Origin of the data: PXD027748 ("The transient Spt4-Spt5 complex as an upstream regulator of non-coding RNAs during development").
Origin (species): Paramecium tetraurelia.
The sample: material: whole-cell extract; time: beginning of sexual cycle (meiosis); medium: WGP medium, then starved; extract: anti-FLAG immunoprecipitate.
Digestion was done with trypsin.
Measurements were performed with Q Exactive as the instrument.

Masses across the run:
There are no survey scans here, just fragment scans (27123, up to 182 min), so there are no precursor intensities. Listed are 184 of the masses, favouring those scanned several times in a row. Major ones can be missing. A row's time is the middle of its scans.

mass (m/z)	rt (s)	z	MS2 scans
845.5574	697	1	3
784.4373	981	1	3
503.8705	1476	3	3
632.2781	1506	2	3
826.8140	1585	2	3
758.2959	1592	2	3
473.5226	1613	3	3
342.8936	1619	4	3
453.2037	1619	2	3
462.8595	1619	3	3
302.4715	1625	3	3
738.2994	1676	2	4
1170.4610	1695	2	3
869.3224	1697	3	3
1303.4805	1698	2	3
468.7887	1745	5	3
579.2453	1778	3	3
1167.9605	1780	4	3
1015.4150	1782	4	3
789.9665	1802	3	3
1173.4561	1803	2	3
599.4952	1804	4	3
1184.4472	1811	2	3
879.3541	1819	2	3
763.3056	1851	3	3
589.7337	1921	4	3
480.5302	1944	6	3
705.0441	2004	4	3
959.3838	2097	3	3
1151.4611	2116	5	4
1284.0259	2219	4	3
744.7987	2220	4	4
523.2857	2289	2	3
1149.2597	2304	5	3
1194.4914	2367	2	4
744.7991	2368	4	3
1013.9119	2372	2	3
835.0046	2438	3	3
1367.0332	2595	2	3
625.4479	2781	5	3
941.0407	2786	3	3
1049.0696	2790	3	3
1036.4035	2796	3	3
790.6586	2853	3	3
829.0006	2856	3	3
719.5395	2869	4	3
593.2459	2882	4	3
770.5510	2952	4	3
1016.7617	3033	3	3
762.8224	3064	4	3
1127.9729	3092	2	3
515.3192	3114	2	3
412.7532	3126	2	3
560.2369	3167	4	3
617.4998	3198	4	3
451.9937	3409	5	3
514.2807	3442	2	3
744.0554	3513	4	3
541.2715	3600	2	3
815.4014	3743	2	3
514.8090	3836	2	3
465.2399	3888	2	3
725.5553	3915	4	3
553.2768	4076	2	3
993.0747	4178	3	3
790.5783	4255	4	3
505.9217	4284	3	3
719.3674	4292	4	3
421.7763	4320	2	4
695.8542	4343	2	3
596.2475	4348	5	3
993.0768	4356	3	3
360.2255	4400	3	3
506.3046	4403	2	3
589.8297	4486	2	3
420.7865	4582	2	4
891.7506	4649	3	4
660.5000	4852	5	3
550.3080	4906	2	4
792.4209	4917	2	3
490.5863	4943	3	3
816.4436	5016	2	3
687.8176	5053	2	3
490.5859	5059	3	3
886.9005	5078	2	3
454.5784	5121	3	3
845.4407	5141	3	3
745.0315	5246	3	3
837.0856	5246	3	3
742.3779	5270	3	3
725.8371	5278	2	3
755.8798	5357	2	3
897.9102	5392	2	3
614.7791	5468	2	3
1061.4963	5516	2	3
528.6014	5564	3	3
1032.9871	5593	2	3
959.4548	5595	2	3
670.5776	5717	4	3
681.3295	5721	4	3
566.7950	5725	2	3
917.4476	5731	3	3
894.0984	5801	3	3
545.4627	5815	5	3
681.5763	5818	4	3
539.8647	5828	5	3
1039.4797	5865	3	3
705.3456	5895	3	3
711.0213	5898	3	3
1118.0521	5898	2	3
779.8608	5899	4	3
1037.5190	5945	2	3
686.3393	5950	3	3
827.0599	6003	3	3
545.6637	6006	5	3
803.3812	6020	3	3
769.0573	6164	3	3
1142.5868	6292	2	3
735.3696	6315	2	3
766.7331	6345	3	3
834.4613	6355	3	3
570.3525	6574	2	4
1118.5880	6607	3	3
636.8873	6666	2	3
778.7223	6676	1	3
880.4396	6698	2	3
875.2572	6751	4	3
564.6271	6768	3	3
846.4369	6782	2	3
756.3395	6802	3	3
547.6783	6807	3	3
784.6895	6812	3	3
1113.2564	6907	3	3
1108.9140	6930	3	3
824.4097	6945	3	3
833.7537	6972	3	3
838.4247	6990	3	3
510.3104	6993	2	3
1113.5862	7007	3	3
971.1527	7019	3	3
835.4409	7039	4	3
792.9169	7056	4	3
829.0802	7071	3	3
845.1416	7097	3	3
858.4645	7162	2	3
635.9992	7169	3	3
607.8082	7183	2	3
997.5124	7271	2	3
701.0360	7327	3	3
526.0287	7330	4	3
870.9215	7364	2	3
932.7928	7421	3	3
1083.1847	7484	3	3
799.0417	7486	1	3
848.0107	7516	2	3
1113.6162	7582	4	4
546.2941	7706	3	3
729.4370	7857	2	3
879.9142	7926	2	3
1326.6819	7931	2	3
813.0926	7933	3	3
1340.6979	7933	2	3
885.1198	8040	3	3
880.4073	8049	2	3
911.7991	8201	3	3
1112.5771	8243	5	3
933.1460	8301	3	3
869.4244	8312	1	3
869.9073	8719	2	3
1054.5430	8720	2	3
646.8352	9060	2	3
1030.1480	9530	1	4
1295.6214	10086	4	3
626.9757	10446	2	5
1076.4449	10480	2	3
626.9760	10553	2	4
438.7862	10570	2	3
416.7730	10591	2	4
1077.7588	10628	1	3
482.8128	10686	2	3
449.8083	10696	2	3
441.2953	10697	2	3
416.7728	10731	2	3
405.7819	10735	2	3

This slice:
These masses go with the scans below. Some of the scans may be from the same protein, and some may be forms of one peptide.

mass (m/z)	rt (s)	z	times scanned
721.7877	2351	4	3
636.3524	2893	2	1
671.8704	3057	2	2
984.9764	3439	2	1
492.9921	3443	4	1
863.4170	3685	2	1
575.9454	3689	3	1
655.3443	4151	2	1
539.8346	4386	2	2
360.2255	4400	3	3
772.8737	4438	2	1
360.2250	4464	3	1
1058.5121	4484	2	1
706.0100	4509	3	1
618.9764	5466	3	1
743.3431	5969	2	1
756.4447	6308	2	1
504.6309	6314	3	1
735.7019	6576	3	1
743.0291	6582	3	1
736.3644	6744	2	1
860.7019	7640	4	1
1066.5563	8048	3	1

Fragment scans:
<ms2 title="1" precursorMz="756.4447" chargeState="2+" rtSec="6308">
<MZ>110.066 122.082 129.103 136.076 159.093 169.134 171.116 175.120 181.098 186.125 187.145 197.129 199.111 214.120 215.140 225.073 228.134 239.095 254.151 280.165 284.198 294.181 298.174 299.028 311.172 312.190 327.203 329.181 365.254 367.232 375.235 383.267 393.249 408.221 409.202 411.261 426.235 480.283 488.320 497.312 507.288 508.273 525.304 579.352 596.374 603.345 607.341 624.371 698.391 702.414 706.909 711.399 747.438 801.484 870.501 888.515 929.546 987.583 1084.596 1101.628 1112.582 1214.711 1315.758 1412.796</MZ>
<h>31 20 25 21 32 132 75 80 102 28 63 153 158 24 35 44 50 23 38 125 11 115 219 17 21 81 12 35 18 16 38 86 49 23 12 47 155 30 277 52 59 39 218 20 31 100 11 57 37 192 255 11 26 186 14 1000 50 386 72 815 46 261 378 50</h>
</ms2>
Putative IDs:
- VPTINVSVVDLTVR [almost certain, 99%]
Source protein: Glyceraldehyde-3-phosphate dehydrogenase (GSPATT00013616001, A0D552)
Peak identities: y8 = 888.52; y10 = 1101.63; y9 = 987.58; y12 = 1315.76; y4 = 488.32; y11 = 1214.71; y13 2+ = 706.91; b3 = 298.17; b5 = 525.30; y6 = 702.41; y7 = 801.48; int PTIN = 426.24; b2 = 197.13; a2 = 169.13; b3-H2O = 280.17; int PTI-H2O = 294.18; y5 = 603.35; a4 = 383.27; int PTI = 312.19; y1 = 175.12; y10-NH3 = 1084.60; int TI-CO = 187.15; b5-H2O = 507.29; b6 = 624.37; a5 = 497.31; int IN = 228.13; b4-H2O = 393.25; b4 = 411.26; b5-NH3 = 508.27; y3 = 375.24; y13-NH3 2+ = 698.39; int TI = 215.14; int TIN = 329.18; a6 = 596.37; int NV-CO = 186.13; prec-H2O 2+ = 747.44; int NV = 214.12; int TIN-H2O = 311.17; y8-H2O = 870.50; int INV = 327.20; b7 = 711.40; b6-NH3 = 607.34

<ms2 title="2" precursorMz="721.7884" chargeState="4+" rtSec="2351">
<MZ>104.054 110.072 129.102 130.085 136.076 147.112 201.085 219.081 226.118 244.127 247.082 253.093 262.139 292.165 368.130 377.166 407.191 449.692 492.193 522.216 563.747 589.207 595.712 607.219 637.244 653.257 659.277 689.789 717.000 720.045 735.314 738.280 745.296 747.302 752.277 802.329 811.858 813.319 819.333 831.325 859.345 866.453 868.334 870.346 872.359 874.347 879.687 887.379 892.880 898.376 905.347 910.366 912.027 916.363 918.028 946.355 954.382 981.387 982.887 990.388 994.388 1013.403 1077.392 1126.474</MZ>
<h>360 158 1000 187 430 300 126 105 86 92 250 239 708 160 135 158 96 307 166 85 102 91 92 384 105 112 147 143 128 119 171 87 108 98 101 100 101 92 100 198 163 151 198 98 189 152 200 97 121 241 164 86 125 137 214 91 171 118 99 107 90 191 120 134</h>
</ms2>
Putative IDs: unidentified

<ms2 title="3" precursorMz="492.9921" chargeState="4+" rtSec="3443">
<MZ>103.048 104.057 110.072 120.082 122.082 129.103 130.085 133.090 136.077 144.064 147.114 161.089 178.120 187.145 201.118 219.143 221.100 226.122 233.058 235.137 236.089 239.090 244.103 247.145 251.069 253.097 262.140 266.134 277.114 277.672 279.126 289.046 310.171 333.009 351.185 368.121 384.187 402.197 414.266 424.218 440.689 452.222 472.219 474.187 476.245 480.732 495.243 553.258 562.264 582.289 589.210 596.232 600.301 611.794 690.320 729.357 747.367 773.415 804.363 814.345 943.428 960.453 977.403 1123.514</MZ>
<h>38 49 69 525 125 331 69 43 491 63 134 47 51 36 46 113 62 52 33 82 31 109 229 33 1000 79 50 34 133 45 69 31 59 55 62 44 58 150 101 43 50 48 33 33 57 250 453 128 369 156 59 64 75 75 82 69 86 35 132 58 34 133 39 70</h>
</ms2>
Putative IDs:
- DKGTPTFVYGVNHENYK [almost certain, 99%]
Source protein: Glyceraldehyde-3-phosphate dehydrogenase (GSPATT00013616001, A0D552)
Peak identities: F immonium = 120.08; Y immonium = 136.08; y9 2+ = 562.26; y1-H2O = 129.10; y8 2+ = 480.73; b6-H2O = 582.29; b4 = 402.20; y1 = 147.11; y8 = 960.45; y6 = 804.36; y4 = 553.26; b7 = 747.37; y5 = 690.32; b6 = 600.30; y10 2+ = 611.79; y9 = 1123.51; H immonium = 110.07; b7-H2O = 729.36; y1-NH3 = 130.09; y2 = 310.17; b4-H2O = 384.19; b2-H2O = 226.12; y7 2+ = 452.22; y3 = 424.22; y8-NH3 = 943.43; y8-NH3 2+ = 472.22; int FV = 247.15

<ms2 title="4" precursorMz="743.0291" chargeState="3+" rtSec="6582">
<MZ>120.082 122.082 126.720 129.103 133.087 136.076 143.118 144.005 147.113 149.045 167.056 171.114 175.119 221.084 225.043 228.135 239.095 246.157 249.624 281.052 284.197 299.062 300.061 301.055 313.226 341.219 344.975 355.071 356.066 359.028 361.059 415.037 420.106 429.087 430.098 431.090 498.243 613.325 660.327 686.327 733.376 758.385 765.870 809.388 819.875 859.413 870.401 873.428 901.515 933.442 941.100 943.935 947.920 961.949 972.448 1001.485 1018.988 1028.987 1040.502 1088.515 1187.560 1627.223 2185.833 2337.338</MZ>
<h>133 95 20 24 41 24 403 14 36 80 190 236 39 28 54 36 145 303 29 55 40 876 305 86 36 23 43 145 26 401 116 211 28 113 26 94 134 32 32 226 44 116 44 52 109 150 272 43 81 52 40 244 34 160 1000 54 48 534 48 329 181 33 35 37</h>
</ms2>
Putative IDs:
- GILGFTSDQVVSQDFLHDAR, carrying a sodium ion in place of a proton (+21.982 Da) at an undetermined site [highly likely, 90%]
Source protein: Glyceraldehyde-3-phosphate dehydrogenase (GSPATT00013616001, A0D552)
Peak identities: y17 2+ = 972.45; y18 2+ = 1028.99; a2 = 143.12; y9 = 1088.52; y2 = 246.16; y15 2+ = 870.40; y16 2+ = 943.94; b2 = 171.11; y18 3+ = 686.33; y4 = 498.24; F immonium = 120.08; y6 = 758.39; y14 2+ = 819.88; y8 = 1001.49; b10 = 1040.50; y7 = 873.43; b3 = 284.20; y1 = 175.12; int QV = 228.14; a4 = 313.23; y4 2+ = 249.62; b4 = 341.22

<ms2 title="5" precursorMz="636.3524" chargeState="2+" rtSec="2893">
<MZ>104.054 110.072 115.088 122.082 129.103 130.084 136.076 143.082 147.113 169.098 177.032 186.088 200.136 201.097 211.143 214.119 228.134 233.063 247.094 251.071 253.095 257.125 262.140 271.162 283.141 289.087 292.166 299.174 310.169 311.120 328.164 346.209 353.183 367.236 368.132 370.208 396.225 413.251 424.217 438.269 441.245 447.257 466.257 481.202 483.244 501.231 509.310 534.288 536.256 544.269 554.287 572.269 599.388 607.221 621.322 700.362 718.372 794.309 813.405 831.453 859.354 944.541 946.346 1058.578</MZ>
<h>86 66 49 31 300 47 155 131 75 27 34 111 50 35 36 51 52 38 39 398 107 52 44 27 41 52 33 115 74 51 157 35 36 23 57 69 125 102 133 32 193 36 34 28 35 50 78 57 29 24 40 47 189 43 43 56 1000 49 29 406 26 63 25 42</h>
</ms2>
Putative IDs:
- AAANIIPSSTGAAK [almost certain, 99%]
Source protein: Glyceraldehyde-3-phosphate dehydrogenase (GSPATT00013616001, A0D552)
Peak identities: y8 = 718.37; y9 = 831.45; y1-H2O = 129.10; b5 = 441.25; b4 = 328.16; b5-NH3 = 424.22; b2 = 143.08; int ANI = 299.17; int AN = 186.09; a5 = 413.25; y1 = 147.11; int AANI = 370.21; y10 = 944.54; y6 = 534.29; y8-H2O = 700.36; int NI = 228.13; int AAN = 257.13; b3 = 214.12; int PSSTGA = 501.23; a2 = 115.09; y1-NH3 = 130.08; y7 = 621.32; y11 = 1058.58; int IP = 211.14; y5 = 447.26; y4 = 346.21; int NIIP = 438.27

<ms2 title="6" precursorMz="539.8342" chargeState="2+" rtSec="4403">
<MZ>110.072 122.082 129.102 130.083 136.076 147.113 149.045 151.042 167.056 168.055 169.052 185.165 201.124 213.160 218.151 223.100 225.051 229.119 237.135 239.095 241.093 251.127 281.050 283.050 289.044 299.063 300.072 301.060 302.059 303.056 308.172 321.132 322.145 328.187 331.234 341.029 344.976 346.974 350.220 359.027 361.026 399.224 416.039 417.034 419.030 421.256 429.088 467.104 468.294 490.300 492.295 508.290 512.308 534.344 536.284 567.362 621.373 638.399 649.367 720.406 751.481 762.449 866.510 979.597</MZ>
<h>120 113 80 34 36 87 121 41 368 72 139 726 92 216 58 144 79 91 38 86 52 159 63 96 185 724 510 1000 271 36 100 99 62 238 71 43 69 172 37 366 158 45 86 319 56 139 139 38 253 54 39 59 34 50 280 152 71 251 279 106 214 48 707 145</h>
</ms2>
Putative IDs:
- VLDLAVHIAK [almost certain, 99%]
Source protein: Glyceraldehyde-3-phosphate dehydrogenase (GSPATT00013616001, A0D552)
Peak identities: a2 = 185.17; y8 = 866.51; y4 = 468.29; y6 = 638.40; b3 = 328.19; b2 = 213.16; y7 = 751.48; y5 = 567.36; y9 = 979.60; int LAVH = 421.26; H immonium = 110.07; int AVH = 308.17; y2-NH3 = 201.12; y1 = 147.11; y1-H2O = 129.10; y6-NH3 = 621.37; y3 = 331.23; y2 = 218.15; y9 2+ = 490.30; int DLAV = 399.22; int VHI = 350.22; b5 = 512.31

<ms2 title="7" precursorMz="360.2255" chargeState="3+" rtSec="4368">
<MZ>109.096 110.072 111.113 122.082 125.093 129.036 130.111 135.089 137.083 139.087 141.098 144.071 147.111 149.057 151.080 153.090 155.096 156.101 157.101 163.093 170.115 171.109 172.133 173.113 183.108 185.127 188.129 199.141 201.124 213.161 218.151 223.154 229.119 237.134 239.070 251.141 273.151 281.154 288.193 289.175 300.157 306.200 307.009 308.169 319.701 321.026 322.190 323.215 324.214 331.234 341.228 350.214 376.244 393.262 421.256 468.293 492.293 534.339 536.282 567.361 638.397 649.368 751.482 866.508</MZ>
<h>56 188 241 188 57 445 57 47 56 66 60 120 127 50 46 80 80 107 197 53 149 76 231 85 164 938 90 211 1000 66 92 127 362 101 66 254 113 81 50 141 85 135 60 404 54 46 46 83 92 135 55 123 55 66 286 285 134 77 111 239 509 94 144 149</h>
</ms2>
Same neutral mass as scan 6, at another charge. Recurring here: that scan's y1, y2, y3, y4, y5, y6, y7 and y8.
Putative IDs:
- VLDLAVHIAK [almost certain, 99%]
Source protein: Glyceraldehyde-3-phosphate dehydrogenase (GSPATT00013616001, A0D552)
Peak identities: y2-NH3 = 201.12; y6 = 638.40; int AVH = 308.17; int LAVH = 421.26; y4 = 468.29; y5 = 567.36; H immonium = 110.07; y8 = 866.51; y7 = 751.48; y3 = 331.23; y1 = 147.11; y2 = 218.15; int DLA = 300.16; b2 = 213.16; y7 2+ = 376.24; y6 2+ = 319.70; int HIA = 322.19

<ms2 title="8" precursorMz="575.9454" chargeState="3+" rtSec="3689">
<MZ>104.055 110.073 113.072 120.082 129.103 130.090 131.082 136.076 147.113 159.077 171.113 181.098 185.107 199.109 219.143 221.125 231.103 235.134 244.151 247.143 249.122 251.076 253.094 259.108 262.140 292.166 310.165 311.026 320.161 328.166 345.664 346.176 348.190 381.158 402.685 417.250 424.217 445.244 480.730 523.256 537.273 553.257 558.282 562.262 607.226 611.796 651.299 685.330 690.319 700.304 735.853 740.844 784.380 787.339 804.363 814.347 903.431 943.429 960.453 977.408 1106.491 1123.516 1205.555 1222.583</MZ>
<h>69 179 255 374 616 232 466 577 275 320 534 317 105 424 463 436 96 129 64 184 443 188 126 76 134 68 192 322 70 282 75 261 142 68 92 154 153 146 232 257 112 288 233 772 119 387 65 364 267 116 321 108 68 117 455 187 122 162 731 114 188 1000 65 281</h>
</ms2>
Compared with scan 3, the neutral mass is about 243.12 Da lighter. Recurring here: scan 3's y4, y5, y6, y8, y8 2+, y9, y9 2+ and y10 2+. Shifted by that mass: scan 3's b4 to 159.08 (b2 here).
Putative IDs:
- GTPTFVYGVNHENYK [almost certain, 99%]
Source protein: Glyceraldehyde-3-phosphate dehydrogenase (GSPATT00013616001, A0D552)
Peak identities: y9 = 1123.52; y9 2+ = 562.26; y8 = 960.45; y1-H2O = 129.10; Y immonium = 136.08; int TP-CO = 171.11; a2 = 131.08; y6 = 804.36; int TF = 249.12; int TP = 199.11; y10 2+ = 611.80; F immonium = 120.08; y11 2+ = 685.33; y12 2+ = 735.85; b2 = 159.08; int TP-H2O = 181.10; y4 = 553.26; int PTF-H2O = 328.17; y10 = 1222.58; y1 = 147.11; y5 = 690.32; int PTF = 346.18; y13 3+ = 523.26; y8 2+ = 480.73; y9-NH3 = 1106.49; int FV = 247.14; H immonium = 110.07; y8-NH3 = 943.43; y3 = 424.22; int PTFV = 445.24; int TFV = 348.19; y7 = 903.43; y6-NH3 = 787.34; y6 2+ = 402.69; y5 2+ = 345.66; int VYG = 320.16; y2-H2O = 292.17; y13 2+ = 784.38; y10-NH3 = 1205.56

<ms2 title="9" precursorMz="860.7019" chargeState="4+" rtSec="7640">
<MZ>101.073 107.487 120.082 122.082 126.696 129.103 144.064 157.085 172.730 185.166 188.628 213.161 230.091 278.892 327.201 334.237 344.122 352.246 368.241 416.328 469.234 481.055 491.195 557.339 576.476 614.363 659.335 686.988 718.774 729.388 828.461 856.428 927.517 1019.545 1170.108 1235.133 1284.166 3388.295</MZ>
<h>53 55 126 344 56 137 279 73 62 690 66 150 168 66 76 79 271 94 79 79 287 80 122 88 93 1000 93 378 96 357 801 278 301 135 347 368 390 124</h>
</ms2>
Putative IDs:
- VINDNFGIVEGLMTTVHASTATQLVVDGPAKGGK [highly likely, 90%]
Source protein: Glyceraldehyde-3-phosphate dehydrogenase (GSPATT00013616001, A0D552)
Peak identities: y7 = 614.36; y9 = 828.46; a2 = 185.17; y26 2+ = 1284.17; y8 = 729.39; y24 2+ = 1170.11; y10 = 927.52; b8-NH3 = 856.43; b2 = 213.16; y1-H2O = 129.10; y21 2+ = 1019.55; F immonium = 120.08; y6 = 557.34; b3 = 327.20

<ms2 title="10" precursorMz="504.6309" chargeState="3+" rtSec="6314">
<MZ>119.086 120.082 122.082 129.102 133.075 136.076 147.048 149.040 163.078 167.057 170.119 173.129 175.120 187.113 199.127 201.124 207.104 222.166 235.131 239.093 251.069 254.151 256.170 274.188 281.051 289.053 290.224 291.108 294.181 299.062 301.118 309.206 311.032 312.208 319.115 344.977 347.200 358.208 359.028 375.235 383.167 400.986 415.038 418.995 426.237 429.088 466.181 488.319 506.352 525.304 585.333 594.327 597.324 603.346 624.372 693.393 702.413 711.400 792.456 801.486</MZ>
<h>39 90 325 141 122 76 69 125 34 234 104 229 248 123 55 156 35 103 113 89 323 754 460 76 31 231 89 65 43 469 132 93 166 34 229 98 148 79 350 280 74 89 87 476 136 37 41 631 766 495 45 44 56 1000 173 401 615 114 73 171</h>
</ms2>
The same neutral mass as scan 1, in a different charge state and at about the same time. Recurring here: that scan's b6, b7, y1, y3, y4, y5, y6 and y7.
Putative IDs:
- VPTINVSVVDLTVR [almost certain, 98%]
Source protein: Glyceraldehyde-3-phosphate dehydrogenase (GSPATT00013616001, A0D552)
Peak identities: y5 = 603.35; y4 = 488.32; y6 = 702.41; b5 = 525.30; b7-H2O = 693.39; y3 = 375.24; y1 = 175.12; b6 = 624.37; y7 = 801.49; int PTIN = 426.24; b7 = 711.40; y3-NH3 = 358.21; y2 = 274.19; b8-H2O = 792.46; y5-H2O = 585.33

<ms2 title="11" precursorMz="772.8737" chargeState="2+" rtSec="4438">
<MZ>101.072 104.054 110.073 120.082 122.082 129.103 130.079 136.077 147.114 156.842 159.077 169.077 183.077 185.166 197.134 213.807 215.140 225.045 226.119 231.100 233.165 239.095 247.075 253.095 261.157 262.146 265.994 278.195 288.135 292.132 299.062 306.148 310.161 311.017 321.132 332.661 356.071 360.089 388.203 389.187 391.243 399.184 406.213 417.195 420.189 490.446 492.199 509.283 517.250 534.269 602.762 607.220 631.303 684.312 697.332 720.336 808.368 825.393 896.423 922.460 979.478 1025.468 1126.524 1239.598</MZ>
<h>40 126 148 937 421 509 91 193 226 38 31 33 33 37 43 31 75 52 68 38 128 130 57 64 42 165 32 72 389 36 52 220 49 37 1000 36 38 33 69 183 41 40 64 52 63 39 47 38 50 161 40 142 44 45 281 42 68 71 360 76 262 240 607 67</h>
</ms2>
Putative IDs:
- ASFLTEAQYQQMK [almost certain, 99%]
Source protein: V-type proton ATPase subunit (GSPATT00011191001, A0CXP2)
Peak identities: F immonium = 120.08; y9 = 1126.52; y1-H2O = 129.10; b3-H2O = 288.14; y7 = 896.42; y5 = 697.33; y8 = 1025.47; y1 = 147.11; b3 = 306.15; Y immonium = 136.08; y3-NH3 = 389.19; y4 = 534.27; M immonium = 104.05; int LT = 215.14; y6 = 825.39; y3-H2O = 388.20; y6-NH3 = 808.37; y10 = 1239.60; y3 = 406.21; int QYQ = 420.19; y4-NH3 = 517.25; b6-H2O = 631.30; Q immonium = 101.07; int TE = 231.10; int QY = 292.13; b2 = 159.08

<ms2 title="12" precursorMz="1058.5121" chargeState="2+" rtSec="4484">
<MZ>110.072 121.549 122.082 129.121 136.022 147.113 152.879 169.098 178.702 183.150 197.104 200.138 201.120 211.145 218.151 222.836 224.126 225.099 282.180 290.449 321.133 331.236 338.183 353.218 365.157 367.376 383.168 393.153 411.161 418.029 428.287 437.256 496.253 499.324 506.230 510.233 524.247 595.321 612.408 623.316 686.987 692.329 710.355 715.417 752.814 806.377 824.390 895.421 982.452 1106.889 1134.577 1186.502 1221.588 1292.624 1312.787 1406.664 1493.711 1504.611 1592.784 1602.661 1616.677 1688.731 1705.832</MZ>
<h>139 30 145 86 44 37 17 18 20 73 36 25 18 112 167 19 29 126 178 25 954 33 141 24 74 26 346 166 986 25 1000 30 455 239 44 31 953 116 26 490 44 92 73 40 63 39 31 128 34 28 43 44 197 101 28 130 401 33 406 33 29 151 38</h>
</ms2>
Putative IDs:
- ADSHIVSNASCTTNCLAPLAK [almost certain, 99%]
Source protein: Glyceraldehyde-3-phosphate dehydrogenase (GSPATT00013616001, A0D552)
Peak identities: y4 = 428.29; b4 = 411.16; b5 = 524.25; b6 = 623.32; a5 = 496.25; y16 = 1592.78; y15 = 1493.71; a4 = 383.17; y5 = 499.32; y12 = 1221.59; int LAP = 282.18; y2 = 218.15; b4-H2O = 393.15; b17 = 1688.73; int SHI = 338.18; H immonium = 110.07; y14 = 1406.66; b9 = 895.42; int SH = 225.10; a6 = 595.32; int PL = 211.15; y13 = 1292.62; b7-H2O = 692.33; b7 = 710.36; int PL-CO = 183.15; b15 2+ = 752.81; b12 = 1186.50; b5-H2O = 506.23; y11 = 1134.58; y7 = 715.42; b8-H2O = 806.38; y17 = 1705.83; y1 = 147.11; int SH-CO = 197.10; b10 = 982.45; b15 = 1504.61; y3 = 331.24; b8 = 824.39; y6 = 612.41; y2-H2O = 200.14; int APLA = 353.22; y2-NH3 = 201.12; int AP = 169.10

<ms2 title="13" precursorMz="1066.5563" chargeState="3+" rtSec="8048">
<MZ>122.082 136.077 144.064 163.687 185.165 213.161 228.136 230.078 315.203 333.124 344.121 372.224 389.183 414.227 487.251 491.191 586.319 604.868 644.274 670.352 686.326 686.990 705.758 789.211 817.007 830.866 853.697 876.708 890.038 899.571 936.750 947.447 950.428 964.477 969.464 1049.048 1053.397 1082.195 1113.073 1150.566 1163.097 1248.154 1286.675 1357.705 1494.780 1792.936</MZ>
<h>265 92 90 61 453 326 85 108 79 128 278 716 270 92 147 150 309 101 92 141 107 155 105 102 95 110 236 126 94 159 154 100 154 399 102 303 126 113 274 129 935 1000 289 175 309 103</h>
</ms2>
Against scan 9, the neutral mass is about 242.13 Da lighter. Recurring here: scan 9's b2. Shifted by that mass, divided by the ion's charge: that scan's y6 to 315.20 (y3 here), y7 to 372.22 (y4 here), y8 to 487.25 (y5 here), y9 to 586.32 (y6 here), y24 2+ to 1049.05 (y21 2+ here).
Putative IDs:
- VINDNFGIVEGLMTTVHASTATQLVVDGPAK [highly likely, 90%]
Source protein: Glyceraldehyde-3-phosphate dehydrogenase (GSPATT00013616001, A0D552)
Peak identities: y25 2+ = 1248.15; y23 2+ = 1163.10; y4 = 372.22; a2 = 185.17; b2 = 213.16; y6 = 586.32; y15 = 1494.78; y21 2+ = 1049.05; y13 = 1286.68; int NDN = 344.12; int NDNF = 491.19; y5 = 487.25; y14-H2O 2+ = 670.35; int ND = 230.08; b6-NH3 = 686.33; y3 = 315.20

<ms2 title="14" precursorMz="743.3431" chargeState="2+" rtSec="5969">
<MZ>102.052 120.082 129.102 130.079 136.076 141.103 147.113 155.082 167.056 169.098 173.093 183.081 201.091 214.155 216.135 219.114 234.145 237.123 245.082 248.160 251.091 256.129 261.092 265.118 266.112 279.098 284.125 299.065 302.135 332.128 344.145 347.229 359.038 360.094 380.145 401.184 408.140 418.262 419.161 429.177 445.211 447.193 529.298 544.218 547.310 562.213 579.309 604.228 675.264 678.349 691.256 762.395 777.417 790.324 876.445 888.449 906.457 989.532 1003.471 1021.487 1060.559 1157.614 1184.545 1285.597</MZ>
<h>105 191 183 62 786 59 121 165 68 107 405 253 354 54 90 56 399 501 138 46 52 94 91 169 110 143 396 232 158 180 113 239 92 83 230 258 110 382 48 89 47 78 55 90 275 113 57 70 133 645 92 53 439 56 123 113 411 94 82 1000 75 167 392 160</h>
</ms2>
Putative IDs:
- EATYDEVMEALSK [almost certain, 99%]
Source protein: Glyceraldehyde-3-phosphate dehydrogenase (GSPATT00013616001, A0D552)
Peak identities: y9 = 1021.49; Y immonium = 136.08; y6 = 678.35; int TY-CO = 237.12; y7 = 777.42; y8 = 906.46; a2 = 173.09; y2 = 234.15; b3-H2O = 284.13; y10 = 1184.55; y4 = 418.26; y5 = 547.31; y3 = 347.23; int TYD = 380.15; y1-H2O = 129.10; int MEA = 332.13; int TY = 265.12; y11 = 1285.60; b3 = 302.14; int YD = 279.10; y1 = 147.11; b5-H2O = 562.21; y8-H2O = 888.45; int DEV = 344.15; int YDE = 408.14; b6-H2O = 691.26; int ME = 261.09; y2-H2O = 216.14; y9-H2O = 1003.47; b4-H2O = 447.19; b7-H2O = 790.32; y5-H2O = 529.30; int MEAL = 445.21
Looks chimeric with: QIAAKGELLFPAINVNDSVTK [z=3] - y2 = 248.16; y7 = 762.40; y8 = 876.45; y9 = 989.53; y10 = 1060.56; y11 = 1157.61

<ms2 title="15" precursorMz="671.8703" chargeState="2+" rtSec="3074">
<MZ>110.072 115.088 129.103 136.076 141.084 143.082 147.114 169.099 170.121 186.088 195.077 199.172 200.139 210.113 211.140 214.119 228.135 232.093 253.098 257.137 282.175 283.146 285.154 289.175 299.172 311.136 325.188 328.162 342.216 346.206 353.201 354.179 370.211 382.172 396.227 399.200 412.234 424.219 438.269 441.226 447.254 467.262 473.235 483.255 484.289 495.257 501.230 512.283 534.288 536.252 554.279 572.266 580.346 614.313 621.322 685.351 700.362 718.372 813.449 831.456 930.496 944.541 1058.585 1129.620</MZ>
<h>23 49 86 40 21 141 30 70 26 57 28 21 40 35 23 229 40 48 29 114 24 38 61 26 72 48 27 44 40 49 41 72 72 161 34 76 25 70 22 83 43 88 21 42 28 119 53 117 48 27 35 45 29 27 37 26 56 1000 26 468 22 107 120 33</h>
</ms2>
Compared with scan 5, this peptide measures about 71.04 Da heavier. Shared peaks include scan 5's y4, y5, y6, y7, y8, y9, y10 and y11. Shifted by that mass: that scan's b4 to 399.20 (b5 here), b5 to 512.28 (b6 here).
Putative IDs:
- AAAANIIPSSTGAAK [almost certain, 99%]
Source protein: Glyceraldehyde-3-phosphate dehydrogenase (GSPATT00013616001, A0D552)
Peak identities: y8 = 718.37; y9 = 831.46; b3 = 214.12; b5-NH3 = 382.17; b2 = 143.08; y11 = 1058.59; b6-NH3 = 495.26; b6 = 512.28; y10 = 944.54; y1-H2O = 129.10; b5 = 399.20; int AANI = 370.21; int ANI = 299.17; b4 = 285.15; int AN = 186.09; y8-H2O = 700.36; int PSSTGA = 501.23; y4 = 346.21; a2 = 115.09; y6 = 534.29; int AAAN = 328.16; y5 = 447.25; y2-H2O = 200.14; int NI = 228.14; y7 = 621.32; y12 = 1129.62; y1 = 147.11; a6 = 484.29; y9-H2O = 813.45; int NIIP = 438.27

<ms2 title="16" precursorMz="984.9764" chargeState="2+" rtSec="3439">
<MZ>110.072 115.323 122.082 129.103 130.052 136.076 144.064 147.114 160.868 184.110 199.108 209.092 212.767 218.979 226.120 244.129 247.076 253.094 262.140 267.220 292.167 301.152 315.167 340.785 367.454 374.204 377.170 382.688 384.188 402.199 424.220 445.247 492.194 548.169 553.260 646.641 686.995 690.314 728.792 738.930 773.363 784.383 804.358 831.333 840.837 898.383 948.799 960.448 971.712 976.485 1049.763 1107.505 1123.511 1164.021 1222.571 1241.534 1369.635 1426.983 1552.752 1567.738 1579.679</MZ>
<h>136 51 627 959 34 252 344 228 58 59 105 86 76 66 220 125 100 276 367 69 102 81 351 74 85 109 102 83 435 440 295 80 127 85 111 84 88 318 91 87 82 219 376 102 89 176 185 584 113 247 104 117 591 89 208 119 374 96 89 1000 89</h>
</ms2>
The same neutral mass as scan 3, in a different charge state and at about the same time. Shared peaks include scan 3's b4, y1, y3, y4, y5, y6, y8 and y9.
Putative IDs:
- DKGTPTFVYGVNHENYK [almost certain, 99%]
Source protein: Glyceraldehyde-3-phosphate dehydrogenase (GSPATT00013616001, A0D552)
Peak identities: y13 = 1567.74; y1-H2O = 129.10; y9 = 1123.51; y8 = 960.45; b4 = 402.20; b4-H2O = 384.19; y6 = 804.36; y11 = 1369.64; y5 = 690.31; y3 = 424.22; Y immonium = 136.08; y1 = 147.11; b2-H2O = 226.12; y13 2+ = 784.38; y10 = 1222.57; H immonium = 110.07; b2 = 244.13; y4 = 553.26; a4 = 374.20; int TP = 199.11; b14 2+ = 773.36; b3 = 301.15

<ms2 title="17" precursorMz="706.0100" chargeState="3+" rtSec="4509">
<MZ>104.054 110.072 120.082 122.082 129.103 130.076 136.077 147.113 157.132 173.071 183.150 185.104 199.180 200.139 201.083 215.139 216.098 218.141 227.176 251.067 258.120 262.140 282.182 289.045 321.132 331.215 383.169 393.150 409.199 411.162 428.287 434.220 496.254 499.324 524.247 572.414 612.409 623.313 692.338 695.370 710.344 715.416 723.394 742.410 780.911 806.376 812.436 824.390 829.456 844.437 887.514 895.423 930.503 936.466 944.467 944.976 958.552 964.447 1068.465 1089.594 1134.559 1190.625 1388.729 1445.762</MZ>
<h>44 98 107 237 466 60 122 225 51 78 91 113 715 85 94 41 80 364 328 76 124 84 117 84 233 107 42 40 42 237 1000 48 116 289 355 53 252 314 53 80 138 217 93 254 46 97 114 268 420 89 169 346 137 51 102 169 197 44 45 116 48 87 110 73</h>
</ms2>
The same neutral mass as scan 12, at another charge and at about the same time. Recurring here: that scan's b8, b9, y1, y4, y5, y6, y7 and y11.
Putative IDs:
- ADSHIVSNASCTTNCLAPLAK [almost certain, 99%]
Source protein: Glyceraldehyde-3-phosphate dehydrogenase (GSPATT00013616001, A0D552)
Peak identities: y4 = 428.29; y1-H2O = 129.10; y8 = 829.46; b5 = 524.25; b9 = 895.42; b6 = 623.31; y5 = 499.32; b8 = 824.39; y6 = 612.41; b4 = 411.16; y1 = 147.11; y7 = 715.42; b7 = 710.34; y9 = 930.50; int LAP = 282.18; a5 = 496.25; y8-NH3 = 812.44; H immonium = 110.07; b8-H2O = 806.38; y17-H2O 2+ = 844.44; y2-H2O = 200.14; int TN = 216.10; b7-H2O = 692.34; y11 = 1134.56; b10-H2O = 964.45; a4 = 383.17; b4-H2O = 393.15

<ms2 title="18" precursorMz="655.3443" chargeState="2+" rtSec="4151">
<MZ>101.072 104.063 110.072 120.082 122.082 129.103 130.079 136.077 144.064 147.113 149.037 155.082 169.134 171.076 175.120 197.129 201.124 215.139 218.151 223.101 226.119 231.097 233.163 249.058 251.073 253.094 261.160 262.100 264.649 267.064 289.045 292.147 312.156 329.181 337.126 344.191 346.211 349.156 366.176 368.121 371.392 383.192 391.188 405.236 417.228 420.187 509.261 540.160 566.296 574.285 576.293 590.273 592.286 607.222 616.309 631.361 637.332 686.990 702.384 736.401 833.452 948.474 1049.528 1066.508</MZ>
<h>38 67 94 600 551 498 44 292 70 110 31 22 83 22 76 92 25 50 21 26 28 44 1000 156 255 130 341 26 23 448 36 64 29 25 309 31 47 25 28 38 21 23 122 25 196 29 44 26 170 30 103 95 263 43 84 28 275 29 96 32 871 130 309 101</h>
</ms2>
Putative IDs:
- FITDPVAGYQAK [almost certain, 99%]
Source protein: Fatty acid hydroxylase domain-containing protein (GSPATT00010676001, A0CUK9)
Peak identities: a2 = 233.16; y8 = 833.45; F immonium = 120.08; y1-H2O = 129.10; b2 = 261.16; y10 = 1049.53; Y immonium = 136.08; y6 = 637.33; y8 2+ = 417.23; y5 = 566.30; y9 = 948.47; y1 = 147.11; int PV = 197.13; int PVAGYQ = 616.31; int PV-CO = 169.13; int IT = 215.14; y3 = 346.21; Q immonium = 101.07; y7 = 736.40; b3-H2O = 344.19; b5 = 574.29; int AGYQ = 420.19; int DPV = 312.16; y3-NH3 = 329.18; y2-NH3 = 201.12; int DPVA = 383.19; y2 = 218.15

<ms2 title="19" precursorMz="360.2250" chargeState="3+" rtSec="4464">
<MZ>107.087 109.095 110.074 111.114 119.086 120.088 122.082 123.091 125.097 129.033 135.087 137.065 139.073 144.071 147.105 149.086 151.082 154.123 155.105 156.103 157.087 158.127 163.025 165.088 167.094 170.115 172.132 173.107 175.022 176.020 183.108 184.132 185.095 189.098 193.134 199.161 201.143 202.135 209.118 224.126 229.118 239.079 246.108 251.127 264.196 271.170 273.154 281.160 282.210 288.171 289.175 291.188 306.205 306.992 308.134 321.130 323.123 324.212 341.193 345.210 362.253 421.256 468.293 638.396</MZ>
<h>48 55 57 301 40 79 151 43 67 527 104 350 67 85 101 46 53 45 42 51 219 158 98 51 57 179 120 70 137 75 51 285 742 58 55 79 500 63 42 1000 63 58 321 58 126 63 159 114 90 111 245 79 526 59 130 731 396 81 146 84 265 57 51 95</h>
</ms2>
Putative IDs:
- VLDLAVHIAK [about even, 60%]
Source protein: Glyceraldehyde-3-phosphate dehydrogenase (GSPATT00013616001, A0D552), if the peptide is right
Peak identities: y6 = 638.40; H immonium = 110.07; y4 = 468.29

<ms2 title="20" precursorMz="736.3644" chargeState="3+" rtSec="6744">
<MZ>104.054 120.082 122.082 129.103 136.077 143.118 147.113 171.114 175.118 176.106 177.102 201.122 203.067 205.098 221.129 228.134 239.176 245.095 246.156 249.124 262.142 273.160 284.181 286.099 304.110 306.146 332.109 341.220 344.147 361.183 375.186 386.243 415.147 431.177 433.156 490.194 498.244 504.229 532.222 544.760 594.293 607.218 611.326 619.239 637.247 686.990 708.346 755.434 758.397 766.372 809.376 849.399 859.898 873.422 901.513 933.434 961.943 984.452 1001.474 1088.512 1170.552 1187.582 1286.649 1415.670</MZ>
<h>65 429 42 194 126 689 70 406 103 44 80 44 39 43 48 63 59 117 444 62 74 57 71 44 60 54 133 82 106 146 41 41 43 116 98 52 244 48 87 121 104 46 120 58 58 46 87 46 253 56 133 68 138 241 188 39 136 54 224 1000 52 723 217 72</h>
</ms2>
Putative IDs:
- GILGFTSDEVVSQDFLHDAR at M+1 [almost certain, 99%]
Source protein: Glyceraldehyde-3-phosphate dehydrogenase (GSPATT00013616001, A0D552) (or a close relative)
Peak identities: y9 = 1088.51; y10 = 1187.58; a2 = 143.12; y2 = 246.16; F immonium = 120.08; b2 = 171.11; y6 = 758.40; y4 = 498.24; y7 = 873.42; y8 = 1001.47; y11 = 1286.65; y3 = 361.18; y15 2+ = 859.90; y17 2+ = 961.94; y14 2+ = 809.38; int SDE = 332.11; y9 2+ = 544.76; y5 = 611.33; int SDEV = 431.18; int DEV = 344.15; y10 2+ = 594.29; y1 = 175.12; int TSDE = 433.16; y12 2+ = 708.35; b4 = 341.22; int GF-CO = 177.10; y12 = 1415.67; int FT = 249.12; int GFT = 306.15; y8-NH3 = 984.45; y10-NH3 = 1170.55; int FT-CO = 221.13; int GF = 205.10; y16 2+ = 933.43; int SD = 203.07

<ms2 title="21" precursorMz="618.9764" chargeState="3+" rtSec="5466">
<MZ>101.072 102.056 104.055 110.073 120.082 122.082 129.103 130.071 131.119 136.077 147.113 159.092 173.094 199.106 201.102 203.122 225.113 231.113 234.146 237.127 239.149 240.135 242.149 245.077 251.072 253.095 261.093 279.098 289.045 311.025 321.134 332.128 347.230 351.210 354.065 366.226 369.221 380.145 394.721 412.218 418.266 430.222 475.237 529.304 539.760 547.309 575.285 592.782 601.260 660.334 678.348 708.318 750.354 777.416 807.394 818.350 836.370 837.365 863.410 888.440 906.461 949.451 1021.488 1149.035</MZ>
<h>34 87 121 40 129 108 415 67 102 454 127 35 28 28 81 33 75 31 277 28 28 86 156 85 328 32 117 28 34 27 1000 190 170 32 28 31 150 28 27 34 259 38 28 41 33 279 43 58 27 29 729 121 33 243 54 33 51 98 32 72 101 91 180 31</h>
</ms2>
Compared with scan 14, this peptide measures about 369.24 Da heavier. Recurring here: that scan's y2, y3, y4, y5, y6, y7, y8 and y9.
Putative IDs:
- IQKEATYDEVMEALSK [almost certain, 99%]
Source protein: Glyceraldehyde-3-phosphate dehydrogenase (GSPATT00013616001, A0D552)
Peak identities: y6 = 678.35; Y immonium = 136.08; y1-H2O = 129.10; y5 = 547.31; y2 = 234.15; y4 = 418.27; y7 = 777.42; int MEA = 332.13; y9 = 1021.49; y3 = 347.23; b2 = 242.15; y1 = 147.11; M immonium = 104.06; int ME = 261.09; y8 = 906.46; b8 = 949.45; E immonium = 102.06; int DE = 245.08; y8-H2O = 888.44; y10 2+ = 592.78; y14 2+ = 807.39; y5-H2O = 529.30; Q immonium = 101.07; b9 2+ = 539.76; y6-H2O = 660.33; int YD = 279.10; int AT = 173.09; b8 2+ = 475.24; int TYD = 380.15

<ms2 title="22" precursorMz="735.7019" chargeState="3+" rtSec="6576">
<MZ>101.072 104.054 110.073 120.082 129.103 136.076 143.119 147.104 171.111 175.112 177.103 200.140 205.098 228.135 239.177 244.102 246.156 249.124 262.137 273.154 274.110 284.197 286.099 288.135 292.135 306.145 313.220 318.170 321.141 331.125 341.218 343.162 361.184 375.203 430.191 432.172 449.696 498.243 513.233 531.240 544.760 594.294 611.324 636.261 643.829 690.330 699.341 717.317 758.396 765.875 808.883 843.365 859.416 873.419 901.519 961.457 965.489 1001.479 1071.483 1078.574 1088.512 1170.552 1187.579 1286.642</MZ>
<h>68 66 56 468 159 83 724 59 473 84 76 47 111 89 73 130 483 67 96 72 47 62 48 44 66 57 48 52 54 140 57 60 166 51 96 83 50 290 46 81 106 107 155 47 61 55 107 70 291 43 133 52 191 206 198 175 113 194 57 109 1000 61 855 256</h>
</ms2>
Against scan 4, this peptide measures about 21.98 Da lighter. The peaks in common include scan 4's b3, b4, y2, y4, y6, y7, y8 and y9. Shifted by that mass, divided by the ion's charge: that scan's y14 2+ to 808.88, y15 2+ to 859.42, y17 2+ to 961.46.
Putative IDs:
- GILGFTSDQVVSQDFLHDAR [almost certain, 99%]
Source protein: Glyceraldehyde-3-phosphate dehydrogenase (GSPATT00013616001, A0D552)
Peak identities: y9 = 1088.51; y10 = 1187.58; a2 = 143.12; y2 = 246.16; b2 = 171.11; F immonium = 120.08; y6 = 758.40; y4 = 498.24; y11 = 1286.64; y7 = 873.42; y8 = 1001.48; y15 2+ = 859.42; y17 2+ = 961.46; y3 = 361.18; y5 = 611.32; int SDQ = 331.13; y14 2+ = 808.88; int GF = 205.10; y10 2+ = 594.29; y12-NH3 2+ = 699.34; y9 2+ = 544.76; int SDQV = 430.19; int QV = 228.14; int TSDQ = 432.17; int GF-CO = 177.10; Q immonium = 101.07; int FT = 249.12; b3 = 284.20; y10-NH3 = 1170.55; y11 2+ = 643.83; int DQV = 343.16; int GFT = 306.15; y9-NH3 = 1071.48; b4 = 341.22; H immonium = 110.07; int QV-CO = 200.14; int GFT-H2O = 288.14

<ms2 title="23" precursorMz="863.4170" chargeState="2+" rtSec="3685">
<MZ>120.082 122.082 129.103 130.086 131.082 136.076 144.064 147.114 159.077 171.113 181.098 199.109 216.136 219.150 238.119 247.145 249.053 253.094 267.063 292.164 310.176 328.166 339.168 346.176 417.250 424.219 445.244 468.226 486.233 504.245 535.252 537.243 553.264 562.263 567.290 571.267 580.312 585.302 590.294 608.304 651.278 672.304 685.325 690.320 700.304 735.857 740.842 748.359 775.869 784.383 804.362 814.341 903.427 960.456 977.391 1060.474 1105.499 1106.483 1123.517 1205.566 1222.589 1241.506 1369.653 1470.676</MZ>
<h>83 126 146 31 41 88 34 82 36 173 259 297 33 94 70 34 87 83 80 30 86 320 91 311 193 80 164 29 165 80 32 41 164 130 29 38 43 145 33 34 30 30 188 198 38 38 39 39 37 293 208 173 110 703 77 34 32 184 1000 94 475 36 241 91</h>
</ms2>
The same neutral mass as scan 8, in a different charge state and at about the same time. Shared peaks include scan 8's y7, y8, y9, y9 2+, y10, y11 2+, y12 2+ and y13 2+.
Putative IDs:
- GTPTFVYGVNHENYK [almost certain, 99%]
Source protein: Glyceraldehyde-3-phosphate dehydrogenase (GSPATT00013616001, A0D552)
Peak identities: y9 = 1123.52; y8 = 960.46; y10 = 1222.59; int PTF-H2O = 328.17; int PTF = 346.18; int TP = 199.11; y13 2+ = 784.38; int TP-H2O = 181.10; y11 = 1369.65; y6 = 804.36; y5 = 690.32; y11 2+ = 685.33; y9-NH3 = 1106.48; int TP-CO = 171.11; b5-H2O = 486.23; int PTFV = 445.24; y4 = 553.26; y1-H2O = 129.10; b6-H2O = 585.30; y9 2+ = 562.26; y7 = 903.43; int FV-CO = 219.15; y10-NH3 = 1205.57; b4-H2O = 339.17; Y immonium = 136.08; y2 = 310.18; F immonium = 120.08; y1 = 147.11; y3 = 424.22; b5 = 504.25; b3-H2O = 238.12; a2 = 131.08; b7-H2O = 748.36; y12 2+ = 735.86; y13-NH3 2+ = 775.87; b2 = 159.08; int FV = 247.15; int PTFVY = 608.30; y9-H2O = 1105.50; y4-H2O = 535.25; y1-NH3 = 130.09; y5-H2O = 672.30; y2-H2O = 292.16

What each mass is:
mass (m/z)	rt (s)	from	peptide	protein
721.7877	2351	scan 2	unknown	-
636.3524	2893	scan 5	AAANIIPSSTGAAK	Glyceraldehyde-3-phosphate dehydrogenase (A0D552)
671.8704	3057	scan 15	AAAANIIPSSTGAAK	Glyceraldehyde-3-phosphate dehydrogenase (A0D552)
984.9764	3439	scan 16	DKGTPTFVYGVNHENYK	Glyceraldehyde-3-phosphate dehydrogenase (A0D552)
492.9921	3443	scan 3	DKGTPTFVYGVNHENYK	Glyceraldehyde-3-phosphate dehydrogenase (A0D552)
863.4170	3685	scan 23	GTPTFVYGVNHENYK	Glyceraldehyde-3-phosphate dehydrogenase (A0D552)
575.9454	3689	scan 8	GTPTFVYGVNHENYK	Glyceraldehyde-3-phosphate dehydrogenase (A0D552)
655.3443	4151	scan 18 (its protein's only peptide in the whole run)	FITDPVAGYQAK	Fatty acid hydroxylase domain-containing protein (A0CUK9) (rests on one peptide)
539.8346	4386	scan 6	VLDLAVHIAK	Glyceraldehyde-3-phosphate dehydrogenase (A0D552)
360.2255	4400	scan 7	VLDLAVHIAK	Glyceraldehyde-3-phosphate dehydrogenase (A0D552)
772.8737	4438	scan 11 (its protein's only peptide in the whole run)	ASFLTEAQYQQMK	V-type proton ATPase subunit (A0CXP2) (rests on one peptide)
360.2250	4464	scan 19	VLDLAVHIAK (uncertain)	Glyceraldehyde-3-phosphate dehydrogenase (A0D552), if the peptide is right
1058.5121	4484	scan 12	ADSHIVSNASCTTNCLAPLAK	Glyceraldehyde-3-phosphate dehydrogenase (A0D552)
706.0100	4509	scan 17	ADSHIVSNASCTTNCLAPLAK	Glyceraldehyde-3-phosphate dehydrogenase (A0D552)
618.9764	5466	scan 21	IQKEATYDEVMEALSK	Glyceraldehyde-3-phosphate dehydrogenase (A0D552)
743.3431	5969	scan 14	EATYDEVMEALSK	Glyceraldehyde-3-phosphate dehydrogenase (A0D552)
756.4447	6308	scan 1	VPTINVSVVDLTVR	Glyceraldehyde-3-phosphate dehydrogenase (A0D552)
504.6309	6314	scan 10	VPTINVSVVDLTVR	Glyceraldehyde-3-phosphate dehydrogenase (A0D552)
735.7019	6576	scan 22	GILGFTSDQVVSQDFLHDAR	Glyceraldehyde-3-phosphate dehydrogenase (A0D552)
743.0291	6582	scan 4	GILGFTSDQVVSQDFLHDAR, carrying a sodium ion in place of a proton (+21.982 Da) at an undetermined site	Glyceraldehyde-3-phosphate dehydrogenase (A0D552)
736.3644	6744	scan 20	GILGFTSDEVVSQDFLHDAR at M+1	Glyceraldehyde-3-phosphate dehydrogenase (A0D552) (or a close relative)
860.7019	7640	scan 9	VINDNFGIVEGLMTTVHASTATQLVVDGPAKGGK	Glyceraldehyde-3-phosphate dehydrogenase (A0D552)
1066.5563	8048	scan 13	VINDNFGIVEGLMTTVHASTATQLVVDGPAK	Glyceraldehyde-3-phosphate dehydrogenase (A0D552)

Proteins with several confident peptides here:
- Scans 1, 3, 4, 5, 6, 7, 8, 9, 10, 12, 13, 14, 15, 16, 17, 20, 21, 22 and 23: 13 peptides of Glyceraldehyde-3-phosphate dehydrogenase (GSPATT00013616001, A0D552). These scans cover residues 151-222, 229-243, 263-292, 301-320 and 353-362 of its 366 residues. 1 of the peptides could also come from a close relative. Scan 19 may belong here too.